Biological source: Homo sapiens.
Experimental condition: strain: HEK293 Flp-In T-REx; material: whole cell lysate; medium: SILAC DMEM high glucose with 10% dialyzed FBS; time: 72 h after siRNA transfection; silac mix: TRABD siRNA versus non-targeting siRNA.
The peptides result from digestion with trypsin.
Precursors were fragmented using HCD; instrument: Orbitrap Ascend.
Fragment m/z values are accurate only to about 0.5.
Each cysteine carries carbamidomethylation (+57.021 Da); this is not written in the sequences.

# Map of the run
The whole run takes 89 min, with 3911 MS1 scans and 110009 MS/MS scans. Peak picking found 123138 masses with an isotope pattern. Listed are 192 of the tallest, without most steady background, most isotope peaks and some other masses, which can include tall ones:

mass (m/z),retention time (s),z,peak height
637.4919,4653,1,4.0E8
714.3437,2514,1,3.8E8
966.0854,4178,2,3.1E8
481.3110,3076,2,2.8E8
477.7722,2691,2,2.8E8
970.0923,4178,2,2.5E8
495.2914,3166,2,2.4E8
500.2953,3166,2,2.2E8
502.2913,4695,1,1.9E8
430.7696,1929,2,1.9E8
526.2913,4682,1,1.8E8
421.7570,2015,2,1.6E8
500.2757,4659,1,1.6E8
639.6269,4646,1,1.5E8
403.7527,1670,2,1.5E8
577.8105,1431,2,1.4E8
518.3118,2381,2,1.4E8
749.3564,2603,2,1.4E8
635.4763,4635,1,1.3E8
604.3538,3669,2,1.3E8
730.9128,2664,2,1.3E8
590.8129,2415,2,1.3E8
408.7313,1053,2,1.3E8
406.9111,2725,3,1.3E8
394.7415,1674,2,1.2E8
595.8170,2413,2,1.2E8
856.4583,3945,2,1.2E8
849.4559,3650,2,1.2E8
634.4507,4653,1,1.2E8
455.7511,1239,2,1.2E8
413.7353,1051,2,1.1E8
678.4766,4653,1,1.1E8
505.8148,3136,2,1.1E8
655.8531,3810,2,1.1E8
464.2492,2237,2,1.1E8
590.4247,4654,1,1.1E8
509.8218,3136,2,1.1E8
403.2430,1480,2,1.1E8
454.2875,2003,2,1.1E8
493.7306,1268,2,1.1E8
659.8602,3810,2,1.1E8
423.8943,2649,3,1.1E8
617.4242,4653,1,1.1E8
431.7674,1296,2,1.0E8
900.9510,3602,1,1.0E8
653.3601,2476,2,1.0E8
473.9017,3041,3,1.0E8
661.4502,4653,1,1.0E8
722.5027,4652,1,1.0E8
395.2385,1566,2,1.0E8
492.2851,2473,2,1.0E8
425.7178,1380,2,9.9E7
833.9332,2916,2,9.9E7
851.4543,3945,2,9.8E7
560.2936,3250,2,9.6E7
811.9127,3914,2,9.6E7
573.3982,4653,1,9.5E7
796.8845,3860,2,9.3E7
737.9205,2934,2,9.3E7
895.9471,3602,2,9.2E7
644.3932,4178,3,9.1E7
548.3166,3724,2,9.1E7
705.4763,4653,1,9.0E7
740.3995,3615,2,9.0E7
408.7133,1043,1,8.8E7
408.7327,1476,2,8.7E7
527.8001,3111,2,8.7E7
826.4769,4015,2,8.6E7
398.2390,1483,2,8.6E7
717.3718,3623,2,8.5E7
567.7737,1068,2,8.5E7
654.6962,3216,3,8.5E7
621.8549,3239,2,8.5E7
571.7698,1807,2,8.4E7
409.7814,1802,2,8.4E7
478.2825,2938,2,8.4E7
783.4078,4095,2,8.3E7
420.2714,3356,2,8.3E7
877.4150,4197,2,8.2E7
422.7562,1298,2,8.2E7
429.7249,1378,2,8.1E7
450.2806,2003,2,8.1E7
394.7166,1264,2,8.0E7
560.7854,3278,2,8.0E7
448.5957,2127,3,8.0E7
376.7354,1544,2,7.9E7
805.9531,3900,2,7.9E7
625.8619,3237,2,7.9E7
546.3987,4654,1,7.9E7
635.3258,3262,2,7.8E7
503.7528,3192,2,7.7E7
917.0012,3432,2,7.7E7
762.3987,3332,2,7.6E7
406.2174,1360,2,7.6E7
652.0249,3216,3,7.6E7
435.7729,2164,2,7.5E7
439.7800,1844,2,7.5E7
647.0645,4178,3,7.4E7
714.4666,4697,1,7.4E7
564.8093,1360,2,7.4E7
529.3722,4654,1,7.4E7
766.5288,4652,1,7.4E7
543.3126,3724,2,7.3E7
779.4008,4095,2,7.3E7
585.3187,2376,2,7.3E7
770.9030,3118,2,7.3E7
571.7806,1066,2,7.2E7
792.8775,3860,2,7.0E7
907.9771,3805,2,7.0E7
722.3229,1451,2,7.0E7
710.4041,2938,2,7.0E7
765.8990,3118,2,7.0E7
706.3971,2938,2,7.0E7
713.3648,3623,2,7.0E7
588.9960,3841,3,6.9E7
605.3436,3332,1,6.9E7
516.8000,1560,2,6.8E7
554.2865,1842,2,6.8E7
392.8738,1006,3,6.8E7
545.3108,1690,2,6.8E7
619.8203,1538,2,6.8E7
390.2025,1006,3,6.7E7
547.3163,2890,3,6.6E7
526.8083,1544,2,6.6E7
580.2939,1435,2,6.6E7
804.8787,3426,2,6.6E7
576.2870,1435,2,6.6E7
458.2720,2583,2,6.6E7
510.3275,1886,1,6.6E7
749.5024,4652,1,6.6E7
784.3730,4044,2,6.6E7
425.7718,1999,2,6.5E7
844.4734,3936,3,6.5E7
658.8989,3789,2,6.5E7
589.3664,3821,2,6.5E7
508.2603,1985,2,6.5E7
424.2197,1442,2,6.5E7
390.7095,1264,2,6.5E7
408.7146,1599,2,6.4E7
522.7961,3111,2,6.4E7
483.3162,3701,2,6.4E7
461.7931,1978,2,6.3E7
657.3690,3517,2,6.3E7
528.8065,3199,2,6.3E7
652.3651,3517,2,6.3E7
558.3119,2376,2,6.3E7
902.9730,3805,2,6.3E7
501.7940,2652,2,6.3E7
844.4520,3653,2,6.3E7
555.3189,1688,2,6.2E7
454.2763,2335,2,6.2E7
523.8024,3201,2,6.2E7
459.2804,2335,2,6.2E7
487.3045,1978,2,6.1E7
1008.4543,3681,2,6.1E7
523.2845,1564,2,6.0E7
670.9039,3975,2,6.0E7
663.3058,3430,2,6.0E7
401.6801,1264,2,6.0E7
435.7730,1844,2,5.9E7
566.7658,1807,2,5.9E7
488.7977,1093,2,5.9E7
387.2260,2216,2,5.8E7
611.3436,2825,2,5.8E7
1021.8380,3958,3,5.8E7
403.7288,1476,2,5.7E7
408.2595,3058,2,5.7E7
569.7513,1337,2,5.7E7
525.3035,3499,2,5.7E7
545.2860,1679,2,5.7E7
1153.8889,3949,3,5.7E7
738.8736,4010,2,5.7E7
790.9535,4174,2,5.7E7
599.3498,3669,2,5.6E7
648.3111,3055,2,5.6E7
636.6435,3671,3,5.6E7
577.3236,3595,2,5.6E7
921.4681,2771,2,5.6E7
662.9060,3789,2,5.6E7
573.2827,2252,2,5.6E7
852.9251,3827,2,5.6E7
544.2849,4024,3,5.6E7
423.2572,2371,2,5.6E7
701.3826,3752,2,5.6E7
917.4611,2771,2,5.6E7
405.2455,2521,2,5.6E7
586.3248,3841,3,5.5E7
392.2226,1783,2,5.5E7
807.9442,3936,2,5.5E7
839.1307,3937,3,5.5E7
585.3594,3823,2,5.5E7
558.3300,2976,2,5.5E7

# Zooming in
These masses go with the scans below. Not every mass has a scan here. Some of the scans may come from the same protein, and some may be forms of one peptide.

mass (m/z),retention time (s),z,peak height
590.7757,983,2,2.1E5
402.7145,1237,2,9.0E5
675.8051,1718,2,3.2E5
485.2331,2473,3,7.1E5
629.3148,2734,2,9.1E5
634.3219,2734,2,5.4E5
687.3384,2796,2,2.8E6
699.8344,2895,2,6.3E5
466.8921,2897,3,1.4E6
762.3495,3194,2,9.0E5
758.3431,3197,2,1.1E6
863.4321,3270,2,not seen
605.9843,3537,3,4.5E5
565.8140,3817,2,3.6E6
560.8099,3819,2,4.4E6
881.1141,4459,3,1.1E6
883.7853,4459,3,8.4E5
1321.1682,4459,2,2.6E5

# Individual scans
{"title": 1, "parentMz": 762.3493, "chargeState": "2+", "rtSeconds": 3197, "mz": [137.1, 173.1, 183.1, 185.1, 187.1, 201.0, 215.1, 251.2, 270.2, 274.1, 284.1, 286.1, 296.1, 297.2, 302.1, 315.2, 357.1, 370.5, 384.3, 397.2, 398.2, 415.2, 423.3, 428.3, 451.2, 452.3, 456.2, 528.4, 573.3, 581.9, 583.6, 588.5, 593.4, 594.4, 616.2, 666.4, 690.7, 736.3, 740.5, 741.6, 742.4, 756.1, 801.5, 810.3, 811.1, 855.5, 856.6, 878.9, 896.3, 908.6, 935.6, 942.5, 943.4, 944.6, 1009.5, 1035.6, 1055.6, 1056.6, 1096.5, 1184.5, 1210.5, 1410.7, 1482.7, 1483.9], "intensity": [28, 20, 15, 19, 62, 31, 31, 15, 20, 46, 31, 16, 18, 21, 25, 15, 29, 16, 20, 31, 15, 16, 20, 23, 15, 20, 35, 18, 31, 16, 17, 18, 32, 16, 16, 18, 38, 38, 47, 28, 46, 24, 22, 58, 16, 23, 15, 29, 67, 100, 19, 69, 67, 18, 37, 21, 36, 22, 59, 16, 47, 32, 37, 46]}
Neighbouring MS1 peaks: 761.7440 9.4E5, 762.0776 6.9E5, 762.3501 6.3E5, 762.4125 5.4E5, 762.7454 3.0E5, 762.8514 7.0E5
Proposed peptide: ISLNSLCYGDMDK(+8.01)
How sure: confident
Alternative assignments: -
Protein: Copine-3 (CPNE3, O75131)
Ions assigned: 137.1 (y1-H2O) | 173.1 (a2) | 183.1 (b2-H2O) | 201.0 (b2) | 270.2 (y2) | 286.1 (a3) | 296.1 (b3-H2O) | 297.2 (b3-NH3) | 384.3 (y3-NH3) | 428.3 (b4) | 573.3 (y5) | 736.3 (y6) | 896.3 (y7) | 1009.5 (y8) | 1096.5 (y9) | 1210.5 (y10) | 1410.7 (y12)

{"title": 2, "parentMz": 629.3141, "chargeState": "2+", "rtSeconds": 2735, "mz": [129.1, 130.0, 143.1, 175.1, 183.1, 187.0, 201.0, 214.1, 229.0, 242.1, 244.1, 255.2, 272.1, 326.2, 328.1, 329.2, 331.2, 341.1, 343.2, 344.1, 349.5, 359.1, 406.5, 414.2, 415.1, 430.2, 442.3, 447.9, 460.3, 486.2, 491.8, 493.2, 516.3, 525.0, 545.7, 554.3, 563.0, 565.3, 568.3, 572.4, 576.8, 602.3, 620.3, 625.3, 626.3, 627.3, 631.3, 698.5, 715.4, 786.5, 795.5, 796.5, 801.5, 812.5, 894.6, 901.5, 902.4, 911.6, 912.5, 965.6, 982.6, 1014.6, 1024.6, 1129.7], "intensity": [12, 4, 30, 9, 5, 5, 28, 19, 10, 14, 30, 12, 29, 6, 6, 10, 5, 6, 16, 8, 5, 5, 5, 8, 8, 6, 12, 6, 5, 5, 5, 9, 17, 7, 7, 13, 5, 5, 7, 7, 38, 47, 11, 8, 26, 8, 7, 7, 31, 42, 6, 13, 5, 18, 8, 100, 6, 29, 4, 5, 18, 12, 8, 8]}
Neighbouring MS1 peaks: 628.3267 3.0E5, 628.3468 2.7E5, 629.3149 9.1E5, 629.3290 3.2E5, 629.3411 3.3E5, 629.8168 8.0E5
Proposed peptide: GADIDALCVAPR
How sure: confident
Alternative assignments: -
Protein: Poly(A) polymerase alpha (PAPOLA, P51003) (or a close relative)
Ions assigned: 129.1 (b2) | 175.1 (y1) | 244.1 (b3) | 255.2 (y2-NH3) | 272.1 (y2) | 326.2 (y3-NH3) | 329.2 (a4) | 343.2 (y3) | 442.3 (y4) | 565.3 (y10++) | 602.3 (y5) | 620.3 (parent-H2O++) | 698.5 (y6-NH3) | 715.4 (y6) | 786.5 (y7) | 901.5 (y8) | 902.4 (y8 M+1) | 1014.6 (y9) | 1129.7 (y10)

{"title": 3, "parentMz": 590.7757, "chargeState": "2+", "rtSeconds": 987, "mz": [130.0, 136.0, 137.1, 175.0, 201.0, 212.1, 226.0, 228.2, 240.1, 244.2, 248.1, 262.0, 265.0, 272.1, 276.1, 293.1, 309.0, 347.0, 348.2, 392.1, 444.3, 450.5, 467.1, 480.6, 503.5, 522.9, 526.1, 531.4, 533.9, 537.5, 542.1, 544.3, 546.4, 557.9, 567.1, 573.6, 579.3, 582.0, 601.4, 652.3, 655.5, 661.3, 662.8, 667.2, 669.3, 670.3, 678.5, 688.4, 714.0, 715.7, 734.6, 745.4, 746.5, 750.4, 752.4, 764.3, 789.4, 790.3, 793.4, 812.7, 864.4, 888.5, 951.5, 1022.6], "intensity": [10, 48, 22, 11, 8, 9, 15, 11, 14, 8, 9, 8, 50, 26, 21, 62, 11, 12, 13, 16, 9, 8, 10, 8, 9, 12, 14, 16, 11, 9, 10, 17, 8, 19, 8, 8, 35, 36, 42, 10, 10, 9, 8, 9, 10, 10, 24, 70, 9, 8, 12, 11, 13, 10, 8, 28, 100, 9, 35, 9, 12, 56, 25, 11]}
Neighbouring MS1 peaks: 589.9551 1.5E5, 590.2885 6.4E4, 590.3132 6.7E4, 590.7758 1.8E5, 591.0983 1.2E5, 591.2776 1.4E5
Proposed peptide: YEVTSGGGGTSR(+10.01)
How sure: confident
Alternative assignments: -
Protein: Desmoplakin (DSP, P15924)
Ions assigned: 272.1 (y2) | 293.1 (b2) | 392.1 (b3) | 544.3 (y6) | 582.0 (parent-H2O++) | 601.4 (y7) | 670.3 (y8-H2O) | 688.4 (y8) | 789.4 (y9) | 790.3 (y9 M+1) | 888.5 (y10)

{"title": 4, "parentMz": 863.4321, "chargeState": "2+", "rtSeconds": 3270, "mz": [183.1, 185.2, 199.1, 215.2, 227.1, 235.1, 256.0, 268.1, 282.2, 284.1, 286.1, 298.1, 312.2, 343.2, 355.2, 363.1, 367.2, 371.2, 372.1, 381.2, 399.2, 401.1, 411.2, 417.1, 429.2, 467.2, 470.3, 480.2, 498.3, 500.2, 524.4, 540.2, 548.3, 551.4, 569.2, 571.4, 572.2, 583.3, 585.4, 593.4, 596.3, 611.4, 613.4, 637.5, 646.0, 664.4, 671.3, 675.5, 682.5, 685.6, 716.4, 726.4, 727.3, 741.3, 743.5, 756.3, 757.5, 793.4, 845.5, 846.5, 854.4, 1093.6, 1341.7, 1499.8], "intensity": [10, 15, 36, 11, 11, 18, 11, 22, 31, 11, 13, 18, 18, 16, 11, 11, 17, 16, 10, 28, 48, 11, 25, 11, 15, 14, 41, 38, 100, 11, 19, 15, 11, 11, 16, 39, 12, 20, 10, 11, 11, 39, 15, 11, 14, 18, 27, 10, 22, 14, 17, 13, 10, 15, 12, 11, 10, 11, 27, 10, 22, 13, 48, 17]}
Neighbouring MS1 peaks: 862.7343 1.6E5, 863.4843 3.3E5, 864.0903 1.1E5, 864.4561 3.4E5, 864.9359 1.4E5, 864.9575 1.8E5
Proposed peptide: LLGTPTEEQWPSMTK(+8.01)
How sure: confident
Alternative assignments: -
Protein: Cyclin-dependent kinase 5 (CDK5, Q00535)
Ions assigned: 199.1 (a2) | 227.1 (b2) | 256.0 (y2 or a3) | 284.1 (b3) | 367.2 (b4-H2O) | 571.4 (y5) | 572.2 (y5 M+1) | 583.3 (b6) | 671.3 (y11++) | 854.4 (parent-H2O++) | 1341.7 (y11) | 1499.8 (y13)

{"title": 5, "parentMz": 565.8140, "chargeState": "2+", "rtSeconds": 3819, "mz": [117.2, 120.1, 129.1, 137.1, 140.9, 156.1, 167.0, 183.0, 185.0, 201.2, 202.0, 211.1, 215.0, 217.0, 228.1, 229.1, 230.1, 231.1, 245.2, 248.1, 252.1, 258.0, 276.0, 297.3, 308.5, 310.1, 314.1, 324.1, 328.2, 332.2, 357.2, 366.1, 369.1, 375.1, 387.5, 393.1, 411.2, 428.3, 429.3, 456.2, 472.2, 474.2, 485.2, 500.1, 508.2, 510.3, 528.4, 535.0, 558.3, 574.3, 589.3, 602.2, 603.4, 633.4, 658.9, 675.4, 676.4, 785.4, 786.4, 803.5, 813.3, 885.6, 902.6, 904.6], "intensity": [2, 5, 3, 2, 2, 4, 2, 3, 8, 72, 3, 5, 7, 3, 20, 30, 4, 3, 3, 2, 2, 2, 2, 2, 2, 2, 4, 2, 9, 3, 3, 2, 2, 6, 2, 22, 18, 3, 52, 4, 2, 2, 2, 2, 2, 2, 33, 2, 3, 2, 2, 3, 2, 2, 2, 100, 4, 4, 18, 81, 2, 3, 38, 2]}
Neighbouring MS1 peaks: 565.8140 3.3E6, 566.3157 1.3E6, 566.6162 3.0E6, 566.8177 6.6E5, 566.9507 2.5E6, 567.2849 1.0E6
Proposed peptide: DIVQFVPFR(+10.01)
How sure: confident
Alternative assignments: -
Protein: Copine-3 (CPNE3, O75131) (or a close relative)
Ions assigned: 120.1 (Imm-F) | 185.0 (y1) | 201.2 (a2) | 211.1 (b2-H2O) | 229.1 (b2) | 328.2 (b3) | 332.2 (y2) | 411.2 (y3-H2O) | 428.3 (a4) | 429.3 (y3) | 456.2 (b4) | 528.4 (y4) | 675.4 (y5) | 676.4 (y5 M+1) | 785.4 (y6-H2O) | 786.4 (y6-NH3) | 803.5 (y6) | 885.6 (y7-NH3) | 902.6 (y7)

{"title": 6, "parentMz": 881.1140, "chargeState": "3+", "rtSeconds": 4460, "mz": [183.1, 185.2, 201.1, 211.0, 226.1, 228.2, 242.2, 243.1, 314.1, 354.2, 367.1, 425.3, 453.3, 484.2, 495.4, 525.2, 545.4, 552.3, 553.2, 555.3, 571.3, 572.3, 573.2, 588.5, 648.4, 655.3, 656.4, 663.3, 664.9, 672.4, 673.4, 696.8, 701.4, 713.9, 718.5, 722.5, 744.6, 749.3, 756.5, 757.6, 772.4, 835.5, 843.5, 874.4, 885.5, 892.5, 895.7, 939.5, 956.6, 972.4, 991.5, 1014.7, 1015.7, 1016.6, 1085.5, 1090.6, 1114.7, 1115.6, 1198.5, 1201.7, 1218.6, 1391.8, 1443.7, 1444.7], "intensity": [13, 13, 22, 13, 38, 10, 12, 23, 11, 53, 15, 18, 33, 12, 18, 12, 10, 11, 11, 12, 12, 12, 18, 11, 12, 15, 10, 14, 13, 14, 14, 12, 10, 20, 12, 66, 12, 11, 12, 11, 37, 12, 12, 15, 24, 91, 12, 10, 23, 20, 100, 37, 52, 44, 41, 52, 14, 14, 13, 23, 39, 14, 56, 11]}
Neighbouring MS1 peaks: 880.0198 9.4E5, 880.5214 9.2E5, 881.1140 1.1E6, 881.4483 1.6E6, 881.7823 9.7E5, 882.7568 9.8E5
Proposed peptide: EALAQCVLAEIPQQVVGYFNTYK
How sure: confident
Alternative assignments: -
Protein: Copine-3 (CPNE3, O75131)
Ions assigned: 183.1 (b2-H2O) | 201.1 (b2) | 314.1 (b3) | 367.1 (b4-H2O) | 495.4 (b5-H2O) | 525.2 (y4) | 648.4 (b12++) | 655.3 (b6-H2O or y5-NH3) | 664.9 (y11-H2O++) | 672.4 (y5) | 722.5 (y12++) | 772.4 (b7) | 835.5 (y6) | 843.5 (y14++) | 874.4 (y7-H2O) | 885.5 (b8) | 892.5 (y7) | 939.5 (b9-NH3) | 956.6 (b9) | 991.5 (y8) | 1085.5 (b10) | 1090.6 (y9) | 1218.6 (y10) | 1443.7 (y12) | 1444.7 (y12 M+1)

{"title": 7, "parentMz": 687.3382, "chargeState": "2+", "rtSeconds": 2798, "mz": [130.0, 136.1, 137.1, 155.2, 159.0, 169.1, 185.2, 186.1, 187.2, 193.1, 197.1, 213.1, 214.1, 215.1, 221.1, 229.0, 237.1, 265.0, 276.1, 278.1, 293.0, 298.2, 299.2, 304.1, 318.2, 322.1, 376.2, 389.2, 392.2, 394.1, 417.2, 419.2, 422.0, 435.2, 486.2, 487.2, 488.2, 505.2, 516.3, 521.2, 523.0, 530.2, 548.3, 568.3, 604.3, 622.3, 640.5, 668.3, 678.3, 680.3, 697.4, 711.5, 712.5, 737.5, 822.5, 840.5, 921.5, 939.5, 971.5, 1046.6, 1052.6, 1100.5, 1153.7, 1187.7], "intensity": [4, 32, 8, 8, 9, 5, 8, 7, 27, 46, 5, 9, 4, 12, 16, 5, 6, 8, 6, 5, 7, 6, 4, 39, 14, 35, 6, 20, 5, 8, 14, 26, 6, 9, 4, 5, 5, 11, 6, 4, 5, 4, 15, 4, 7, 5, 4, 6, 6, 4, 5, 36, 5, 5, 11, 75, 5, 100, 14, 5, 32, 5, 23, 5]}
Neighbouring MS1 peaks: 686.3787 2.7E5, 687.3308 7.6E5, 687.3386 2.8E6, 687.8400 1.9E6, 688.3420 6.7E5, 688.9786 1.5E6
Proposed peptide: GYTLVEYETYK(+8.01)
How sure: confident
Alternative assignments: -
Protein: RNA-binding protein 8A (RBM8A, Q9Y5S9)
Ions assigned: 136.1 (Imm-Y) | 155.2 (y1) | 193.1 (a2) | 221.1 (b2) | 304.1 (b3-H2O) | 318.2 (y2) | 322.1 (b3) | 417.2 (b4-H2O) | 419.2 (y3) | 435.2 (b4) | 516.3 (b5-H2O) | 530.2 (y4-H2O) | 548.3 (y4) | 711.5 (y5) | 712.5 (y5 M+1) | 822.5 (y6-H2O) | 840.5 (y6) | 921.5 (y7-H2O) | 939.5 (y7) | 1052.6 (y8) | 1153.7 (y9)

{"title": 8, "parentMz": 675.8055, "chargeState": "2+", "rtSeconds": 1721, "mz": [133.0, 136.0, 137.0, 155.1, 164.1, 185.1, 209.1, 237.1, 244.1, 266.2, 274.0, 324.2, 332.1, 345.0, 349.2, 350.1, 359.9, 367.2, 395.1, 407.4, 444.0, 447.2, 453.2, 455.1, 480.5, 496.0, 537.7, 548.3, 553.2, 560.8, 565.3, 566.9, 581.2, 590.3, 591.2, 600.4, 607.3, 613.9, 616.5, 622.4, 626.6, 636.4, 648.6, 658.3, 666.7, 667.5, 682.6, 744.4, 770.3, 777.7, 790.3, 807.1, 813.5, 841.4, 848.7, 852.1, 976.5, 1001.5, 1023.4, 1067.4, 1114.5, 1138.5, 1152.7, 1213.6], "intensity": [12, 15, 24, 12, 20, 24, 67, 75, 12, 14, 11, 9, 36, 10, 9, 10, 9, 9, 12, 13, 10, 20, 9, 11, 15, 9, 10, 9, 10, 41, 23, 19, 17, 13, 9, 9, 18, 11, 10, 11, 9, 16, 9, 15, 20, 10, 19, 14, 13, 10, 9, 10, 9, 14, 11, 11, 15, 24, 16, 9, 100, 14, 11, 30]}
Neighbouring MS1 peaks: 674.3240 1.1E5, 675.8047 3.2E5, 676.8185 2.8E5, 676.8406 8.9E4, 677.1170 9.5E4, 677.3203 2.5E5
Proposed peptide: HVLCAYCYEK(+8.01)
How sure: confident
Alternative assignments: -
Protein: Large ribosomal subunit protein bL32m (MRPL32, Q9BYC8)
Ions assigned: 136.0 (Imm-Y) | 137.0 (y1-H2O) | 155.1 (y1) | 209.1 (a2) | 237.1 (b2) | 266.2 (y2-H2O) | 332.1 (b3-H2O) | 350.1 (b3) | 447.2 (y3) | 581.2 (b5) | 590.3 (y4-NH3) | 607.3 (y4) | 666.7 (parent-H2O++) | 744.4 (b6) | 770.3 (y5) | 841.4 (y6) | 1001.5 (y7) | 1067.4 (b8) | 1114.5 (y8) | 1213.6 (y9)

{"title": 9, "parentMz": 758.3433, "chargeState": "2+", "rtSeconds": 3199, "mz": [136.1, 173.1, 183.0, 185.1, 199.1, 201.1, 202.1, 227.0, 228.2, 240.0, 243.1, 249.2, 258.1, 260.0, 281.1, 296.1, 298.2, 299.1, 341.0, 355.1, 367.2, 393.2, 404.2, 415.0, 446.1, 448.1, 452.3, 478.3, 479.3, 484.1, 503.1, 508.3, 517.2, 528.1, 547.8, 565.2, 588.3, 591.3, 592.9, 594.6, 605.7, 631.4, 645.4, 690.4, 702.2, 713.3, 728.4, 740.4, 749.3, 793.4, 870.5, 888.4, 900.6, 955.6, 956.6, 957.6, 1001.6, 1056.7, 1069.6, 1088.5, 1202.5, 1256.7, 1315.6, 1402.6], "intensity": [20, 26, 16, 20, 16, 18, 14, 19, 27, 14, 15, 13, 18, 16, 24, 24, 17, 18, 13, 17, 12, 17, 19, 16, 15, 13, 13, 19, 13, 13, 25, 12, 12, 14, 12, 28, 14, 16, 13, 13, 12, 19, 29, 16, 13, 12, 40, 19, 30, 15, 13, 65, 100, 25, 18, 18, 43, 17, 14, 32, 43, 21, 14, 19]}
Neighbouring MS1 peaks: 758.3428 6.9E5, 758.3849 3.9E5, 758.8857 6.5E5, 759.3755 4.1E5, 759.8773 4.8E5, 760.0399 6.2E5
Against scan 1, this peptide measures about 8.01 Da lighter. The peaks in common include scan 1's b2. Shifted by that mass: that scan's y5 to 565.2, y6 to 728.4, y7 to 888.4, y8 to 1001.6, y9 to 1088.5.
Proposed peptide: ISLNSLCYGDMDK
How sure: confident
Alternative assignments: -
Protein: Copine-3 (CPNE3, O75131)
Ions assigned: 136.1 (Imm-Y) | 173.1 (a2) | 201.1 (b2) | 393.2 (y3) | 508.3 (y4) | 565.2 (y5) | 728.4 (y6) | 749.3 (parent-H2O++) | 888.4 (y7) | 1001.6 (y8) | 1088.5 (y9) | 1202.5 (y10) | 1315.6 (y11) | 1402.6 (y12)

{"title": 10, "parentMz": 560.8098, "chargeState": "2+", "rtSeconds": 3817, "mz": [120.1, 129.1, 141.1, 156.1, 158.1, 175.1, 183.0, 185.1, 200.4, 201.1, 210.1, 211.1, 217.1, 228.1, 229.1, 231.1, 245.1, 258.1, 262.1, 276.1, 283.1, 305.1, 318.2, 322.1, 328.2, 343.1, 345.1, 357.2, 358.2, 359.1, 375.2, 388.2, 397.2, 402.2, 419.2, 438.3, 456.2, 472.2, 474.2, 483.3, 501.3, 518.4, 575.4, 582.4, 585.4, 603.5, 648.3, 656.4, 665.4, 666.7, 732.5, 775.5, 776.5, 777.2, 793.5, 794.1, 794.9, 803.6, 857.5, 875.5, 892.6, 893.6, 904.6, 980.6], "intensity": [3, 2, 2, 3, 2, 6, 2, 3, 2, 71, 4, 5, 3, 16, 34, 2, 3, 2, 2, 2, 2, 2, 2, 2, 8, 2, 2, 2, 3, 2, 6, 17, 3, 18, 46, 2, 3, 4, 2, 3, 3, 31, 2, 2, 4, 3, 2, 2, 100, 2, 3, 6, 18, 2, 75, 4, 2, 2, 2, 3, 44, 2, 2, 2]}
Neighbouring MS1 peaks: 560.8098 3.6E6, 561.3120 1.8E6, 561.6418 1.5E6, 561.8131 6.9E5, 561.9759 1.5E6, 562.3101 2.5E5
Compared with scan 5, the neutral mass is about 10.01 Da lighter. The peaks in common include scan 5's b2, b3 and b4. Shifted by that mass: that scan's y1 to 175.1, y3 to 419.2, y4 to 518.4, y5 to 665.4, y6 to 793.5.
Proposed peptide: DIVQFVPFR
How sure: confident
Alternative assignments: -
Protein: Copine-3 (CPNE3, O75131) (or a close relative)
Ions assigned: 120.1 (Imm-F) | 175.1 (y1) | 201.1 (a2) | 211.1 (b2-H2O) | 229.1 (b2) | 328.2 (b3) | 388.2 (y6-H2O++) | 397.2 (y6++) | 402.2 (y3-NH3) | 419.2 (y3) | 438.3 (b4-H2O) | 456.2 (b4) | 501.3 (y4-NH3) | 518.4 (y4) | 585.4 (b5-H2O) | 603.5 (b5) | 665.4 (y5) | 776.5 (y6-NH3) | 793.5 (y6) | 875.5 (y7-NH3) | 892.6 (y7) | 893.6 (y7 M+1)

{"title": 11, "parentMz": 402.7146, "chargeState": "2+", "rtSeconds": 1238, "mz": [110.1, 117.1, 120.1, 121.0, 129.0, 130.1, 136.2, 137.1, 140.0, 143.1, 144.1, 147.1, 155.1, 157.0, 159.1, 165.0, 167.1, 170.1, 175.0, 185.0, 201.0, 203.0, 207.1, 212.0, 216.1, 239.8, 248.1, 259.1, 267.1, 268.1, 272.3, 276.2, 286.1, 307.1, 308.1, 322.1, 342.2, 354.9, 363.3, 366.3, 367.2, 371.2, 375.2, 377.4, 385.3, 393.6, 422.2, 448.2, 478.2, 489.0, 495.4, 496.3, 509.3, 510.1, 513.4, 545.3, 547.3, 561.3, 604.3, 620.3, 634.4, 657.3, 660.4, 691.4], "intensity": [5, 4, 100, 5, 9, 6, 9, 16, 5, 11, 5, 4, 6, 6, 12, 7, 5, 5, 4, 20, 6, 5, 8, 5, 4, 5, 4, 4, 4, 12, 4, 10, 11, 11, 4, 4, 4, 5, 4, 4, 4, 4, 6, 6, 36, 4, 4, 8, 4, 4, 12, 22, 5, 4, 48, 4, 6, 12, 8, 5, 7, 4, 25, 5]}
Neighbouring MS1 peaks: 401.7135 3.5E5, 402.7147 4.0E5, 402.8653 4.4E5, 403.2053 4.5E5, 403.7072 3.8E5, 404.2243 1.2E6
Proposed peptide: GSFQVTR(+10.01)
How sure: confident
Alternative assignments: -
Protein: Peroxisomal multifunctional enzyme type 2 (HSD17B4, P51659)
Ions assigned: 117.1 (a2) | 120.1 (Imm-F) | 185.0 (y1) | 268.1 (y2-H2O) | 286.1 (y2) | 385.3 (y3) | 495.4 (y4-H2O) | 496.3 (y4-NH3) | 513.4 (y4) | 620.3 (b6) | 660.4 (y5)

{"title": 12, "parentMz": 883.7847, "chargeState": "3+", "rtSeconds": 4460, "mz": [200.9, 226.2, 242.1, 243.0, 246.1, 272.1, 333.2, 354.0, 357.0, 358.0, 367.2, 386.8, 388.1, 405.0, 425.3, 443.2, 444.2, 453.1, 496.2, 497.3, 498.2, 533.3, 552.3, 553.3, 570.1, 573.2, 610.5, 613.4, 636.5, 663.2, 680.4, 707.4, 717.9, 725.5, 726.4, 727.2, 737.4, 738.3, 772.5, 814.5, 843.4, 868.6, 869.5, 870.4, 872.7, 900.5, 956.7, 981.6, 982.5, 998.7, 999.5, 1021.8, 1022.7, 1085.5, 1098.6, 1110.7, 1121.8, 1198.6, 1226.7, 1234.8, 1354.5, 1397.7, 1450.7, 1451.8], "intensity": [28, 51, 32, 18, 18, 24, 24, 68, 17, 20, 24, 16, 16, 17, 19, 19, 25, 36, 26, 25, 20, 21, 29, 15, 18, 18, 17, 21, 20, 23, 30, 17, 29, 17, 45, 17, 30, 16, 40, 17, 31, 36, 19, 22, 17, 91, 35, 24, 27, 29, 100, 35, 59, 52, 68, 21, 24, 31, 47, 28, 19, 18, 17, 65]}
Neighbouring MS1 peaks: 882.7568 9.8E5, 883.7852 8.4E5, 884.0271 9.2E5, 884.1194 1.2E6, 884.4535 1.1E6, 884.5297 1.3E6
Against scan 6, this peptide measures about 8.01 Da heavier. Shared peaks include scan 6's b10. Shifted by that mass: that scan's y4 to 533.3, y5 to 680.4, y6 to 843.4, y7 to 900.5, y8 to 999.5.
Proposed peptide: EALAQCVLAEIPQQVVGYFNTYK(+8.01)
How sure: confident
Alternative assignments: -
Protein: Copine-3 (CPNE3, O75131)
Ions assigned: 367.2 (b4-H2O) | 386.8 (b7++) | 496.2 (b5-NH3) | 533.3 (y4) | 680.4 (y5) | 726.4 (y12++) | 843.4 (y6) | 900.5 (y7) | 981.6 (y8-H2O) | 982.5 (y8-NH3) | 999.5 (y8) | 1085.5 (b10) | 1098.6 (y9) | 1198.6 (b11) | 1226.7 (y10) | 1451.8 (y12)

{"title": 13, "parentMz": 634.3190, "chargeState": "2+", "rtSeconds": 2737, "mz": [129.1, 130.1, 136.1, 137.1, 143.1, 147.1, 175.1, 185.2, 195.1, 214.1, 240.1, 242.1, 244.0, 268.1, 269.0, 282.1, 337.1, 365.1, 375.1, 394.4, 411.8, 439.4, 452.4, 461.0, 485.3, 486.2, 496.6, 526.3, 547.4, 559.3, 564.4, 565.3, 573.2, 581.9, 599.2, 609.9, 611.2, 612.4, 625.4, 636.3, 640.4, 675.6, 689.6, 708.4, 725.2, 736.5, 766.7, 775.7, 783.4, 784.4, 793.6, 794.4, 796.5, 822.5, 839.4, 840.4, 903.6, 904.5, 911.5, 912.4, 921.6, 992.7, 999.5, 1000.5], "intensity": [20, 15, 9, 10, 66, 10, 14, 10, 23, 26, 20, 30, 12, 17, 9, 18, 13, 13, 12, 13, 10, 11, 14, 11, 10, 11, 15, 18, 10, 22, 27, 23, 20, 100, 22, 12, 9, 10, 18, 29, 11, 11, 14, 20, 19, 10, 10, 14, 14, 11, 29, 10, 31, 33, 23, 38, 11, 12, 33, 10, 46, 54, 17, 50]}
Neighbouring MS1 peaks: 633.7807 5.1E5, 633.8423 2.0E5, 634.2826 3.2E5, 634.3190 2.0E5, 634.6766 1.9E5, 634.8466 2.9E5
Relative to scan 2, the neutral mass is about 10.01 Da heavier. Shared peaks include scan 2's b2 and b3. Shifted by that mass: scan 2's y1 to 185.2, y2 to 282.1, y4 to 452.4, y5 to 612.4, y7 to 796.5.
Proposed peptide: GADIDALCVAPR(+10.01)
How sure: probable
Alternative assignments: -
Protein: Poly(A) polymerase alpha (PAPOLA, P51003) (or a close relative)
Ions assigned: 129.1 (b2) | 185.2 (y1) | 244.0 (b3) | 282.1 (y2) | 452.4 (y4) | 612.4 (y5) | 625.4 (parent-H2O++) | 708.4 (y6-NH3) | 796.5 (y7) | 911.5 (y8) | 912.4 (y8 M+1)

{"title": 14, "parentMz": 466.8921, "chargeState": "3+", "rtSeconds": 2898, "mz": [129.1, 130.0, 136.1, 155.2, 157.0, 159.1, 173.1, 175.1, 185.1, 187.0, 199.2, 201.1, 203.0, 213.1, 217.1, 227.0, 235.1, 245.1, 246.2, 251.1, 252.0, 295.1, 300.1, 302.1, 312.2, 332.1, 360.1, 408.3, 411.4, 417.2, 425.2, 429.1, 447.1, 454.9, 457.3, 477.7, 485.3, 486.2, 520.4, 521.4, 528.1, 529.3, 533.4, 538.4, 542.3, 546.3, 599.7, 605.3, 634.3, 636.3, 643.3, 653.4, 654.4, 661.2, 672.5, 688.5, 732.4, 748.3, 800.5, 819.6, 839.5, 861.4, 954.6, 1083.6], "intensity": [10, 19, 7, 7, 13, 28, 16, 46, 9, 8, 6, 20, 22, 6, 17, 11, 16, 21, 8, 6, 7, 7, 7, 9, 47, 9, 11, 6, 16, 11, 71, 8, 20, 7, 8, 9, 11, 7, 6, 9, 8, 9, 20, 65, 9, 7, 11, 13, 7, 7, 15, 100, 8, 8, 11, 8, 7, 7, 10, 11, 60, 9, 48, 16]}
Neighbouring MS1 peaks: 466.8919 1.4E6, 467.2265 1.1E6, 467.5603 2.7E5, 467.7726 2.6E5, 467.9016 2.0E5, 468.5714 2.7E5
Proposed peptide: ISDEDWDIIHR
How sure: confident
Alternative assignments: -
Protein: Peroxisomal multifunctional enzyme type 2 (HSD17B4, P51659)
Ions assigned: 159.1 (Imm-W) | 173.1 (a2) | 175.1 (y1) | 201.1 (b2) | 295.1 (y2-NH3) | 312.2 (y2) | 408.3 (y3-NH3) | 411.4 (y6-H2O++) | 425.2 (y3) | 477.7 (y7++) | 520.4 (y4-H2O) | 521.4 (y4-NH3) | 533.4 (y8-H2O++) | 538.4 (y4) | 542.3 (y8++ or b5-H2O) | 599.7 (y9++) | 634.3 (y10-H2O++) | 636.3 (y5-NH3) | 643.3 (y10++) | 653.4 (y5) | 654.4 (y5 M+1) | 839.5 (y6) | 861.4 (b7) | 954.6 (y7) | 1083.6 (y8)

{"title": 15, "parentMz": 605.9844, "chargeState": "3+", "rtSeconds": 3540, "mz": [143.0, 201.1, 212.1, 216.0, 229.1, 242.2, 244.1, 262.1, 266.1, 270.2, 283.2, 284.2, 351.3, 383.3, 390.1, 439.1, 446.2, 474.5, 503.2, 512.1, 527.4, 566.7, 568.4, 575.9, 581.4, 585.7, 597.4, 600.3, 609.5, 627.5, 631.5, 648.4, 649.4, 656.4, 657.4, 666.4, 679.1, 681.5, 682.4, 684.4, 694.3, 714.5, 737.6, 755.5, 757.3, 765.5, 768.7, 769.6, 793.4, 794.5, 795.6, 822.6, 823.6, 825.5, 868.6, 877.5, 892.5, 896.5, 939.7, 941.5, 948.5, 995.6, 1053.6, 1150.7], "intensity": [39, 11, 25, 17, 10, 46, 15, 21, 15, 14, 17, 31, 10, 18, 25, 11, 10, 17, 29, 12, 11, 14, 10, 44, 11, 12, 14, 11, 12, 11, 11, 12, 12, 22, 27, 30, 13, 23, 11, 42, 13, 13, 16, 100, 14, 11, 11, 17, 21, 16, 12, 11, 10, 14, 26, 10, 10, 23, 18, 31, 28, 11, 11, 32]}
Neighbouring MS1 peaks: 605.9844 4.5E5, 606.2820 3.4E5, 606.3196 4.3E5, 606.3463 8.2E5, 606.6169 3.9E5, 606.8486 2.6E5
Proposed peptide: TCQLYPNAIASTLVHK
How sure: confident
Alternative assignments: -
Protein: Poly(A) polymerase alpha (PAPOLA, P51003)
Ions assigned: 143.0 (y2++) | 244.1 (b2-H2O) | 262.1 (b2) | 284.2 (y2) | 383.3 (y3) | 503.2 (b4) | 527.4 (y10++) | 575.9 (y11++) | 597.4 (y5) | 600.3 (parent-H2O+++) | 648.4 (b5-H2O or y12-H2O++) | 657.4 (y12++) | 666.4 (b5) | 684.4 (y6) | 755.5 (y7) | 868.6 (y8) | 877.5 (b7) | 939.7 (y9) | 948.5 (b8) | 1053.6 (y10) | 1150.7 (y11)

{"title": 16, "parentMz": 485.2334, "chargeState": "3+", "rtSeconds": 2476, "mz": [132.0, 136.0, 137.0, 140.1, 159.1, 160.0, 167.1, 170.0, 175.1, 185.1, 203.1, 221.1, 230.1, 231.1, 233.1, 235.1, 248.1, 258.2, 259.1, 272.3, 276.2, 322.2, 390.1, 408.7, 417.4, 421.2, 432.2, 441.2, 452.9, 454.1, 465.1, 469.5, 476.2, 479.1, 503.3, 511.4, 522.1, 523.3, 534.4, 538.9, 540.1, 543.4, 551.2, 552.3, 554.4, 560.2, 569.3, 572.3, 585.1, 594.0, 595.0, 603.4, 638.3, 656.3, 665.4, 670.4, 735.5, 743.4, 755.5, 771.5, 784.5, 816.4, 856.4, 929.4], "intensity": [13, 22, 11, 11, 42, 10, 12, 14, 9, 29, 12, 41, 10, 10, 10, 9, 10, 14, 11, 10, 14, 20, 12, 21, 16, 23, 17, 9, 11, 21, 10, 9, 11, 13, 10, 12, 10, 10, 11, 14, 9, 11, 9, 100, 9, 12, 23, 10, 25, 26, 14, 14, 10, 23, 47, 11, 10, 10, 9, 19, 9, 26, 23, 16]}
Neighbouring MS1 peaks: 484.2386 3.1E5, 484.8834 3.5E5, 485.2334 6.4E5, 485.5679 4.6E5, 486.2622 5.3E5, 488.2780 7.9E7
Proposed peptide: QTSDGNWLMVHR(+10.01)
How sure: confident
Alternative assignments: -
Protein: Copine-3 (CPNE3, O75131)
Ions assigned: 159.1 (Imm-W) | 167.1 (y1-H2O) | 185.1 (y1) | 230.1 (b2) | 322.2 (y2) | 421.2 (y3) | 432.2 (b4) | 552.3 (y4) | 569.3 (y9++) | 665.4 (y5)

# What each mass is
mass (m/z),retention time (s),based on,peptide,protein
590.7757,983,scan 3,YEVTSGGGGTSR(+10.01),DSP
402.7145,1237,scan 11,GSFQVTR(+10.01),HSD17B4
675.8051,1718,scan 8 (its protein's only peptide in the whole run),HVLCAYCYEK(+8.01),MRPL32 (rests on one peptide)
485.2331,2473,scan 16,QTSDGNWLMVHR(+10.01),CPNE3
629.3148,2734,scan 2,GADIDALCVAPR,PAPOLA (or a close relative)
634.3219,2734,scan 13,GADIDALCVAPR(+10.01),PAPOLA (or a close relative)
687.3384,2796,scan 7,GYTLVEYETYK(+8.01),RBM8A
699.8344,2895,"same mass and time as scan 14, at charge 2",ISDEDWDIIHR,HSD17B4
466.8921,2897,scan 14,ISDEDWDIIHR,HSD17B4
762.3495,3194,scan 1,ISLNSLCYGDMDK(+8.01),CPNE3
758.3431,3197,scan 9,ISLNSLCYGDMDK,CPNE3
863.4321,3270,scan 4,LLGTPTEEQWPSMTK(+8.01),CDK5
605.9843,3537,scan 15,TCQLYPNAIASTLVHK,PAPOLA
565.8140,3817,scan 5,DIVQFVPFR(+10.01),CPNE3 (or a close relative)
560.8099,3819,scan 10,DIVQFVPFR,CPNE3 (or a close relative)
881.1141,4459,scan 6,EALAQCVLAEIPQQVVGYFNTYK,CPNE3
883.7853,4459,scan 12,EALAQCVLAEIPQQVVGYFNTYK(+8.01),CPNE3
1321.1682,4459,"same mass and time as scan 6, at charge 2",EALAQCVLAEIPQQVVGYFNTYK,CPNE3

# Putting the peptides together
- Scans 1, 5, 6, 9, 10, 12 and 16: 4 peptides of Copine-3 (CPNE3, O75131). These scans cover residues 168-179, 196-208, 485-493 and 501-523 of its 537 residues. 1 of the peptides could also come from a close relative.
- Scans 2, 13 and 15: 2 peptides of Poly(A) polymerase alpha (PAPOLA, P51003). These scans cover residues 111-122 and 256-271 of its 745 residues. 1 of the peptides could also come from a close relative.
- Scans 11 and 14: 2 peptides of Peroxisomal multifunctional enzyme type 2 (HSD17B4, P51659). These scans cover residues 111-121 and 126-132 of its 736 residues.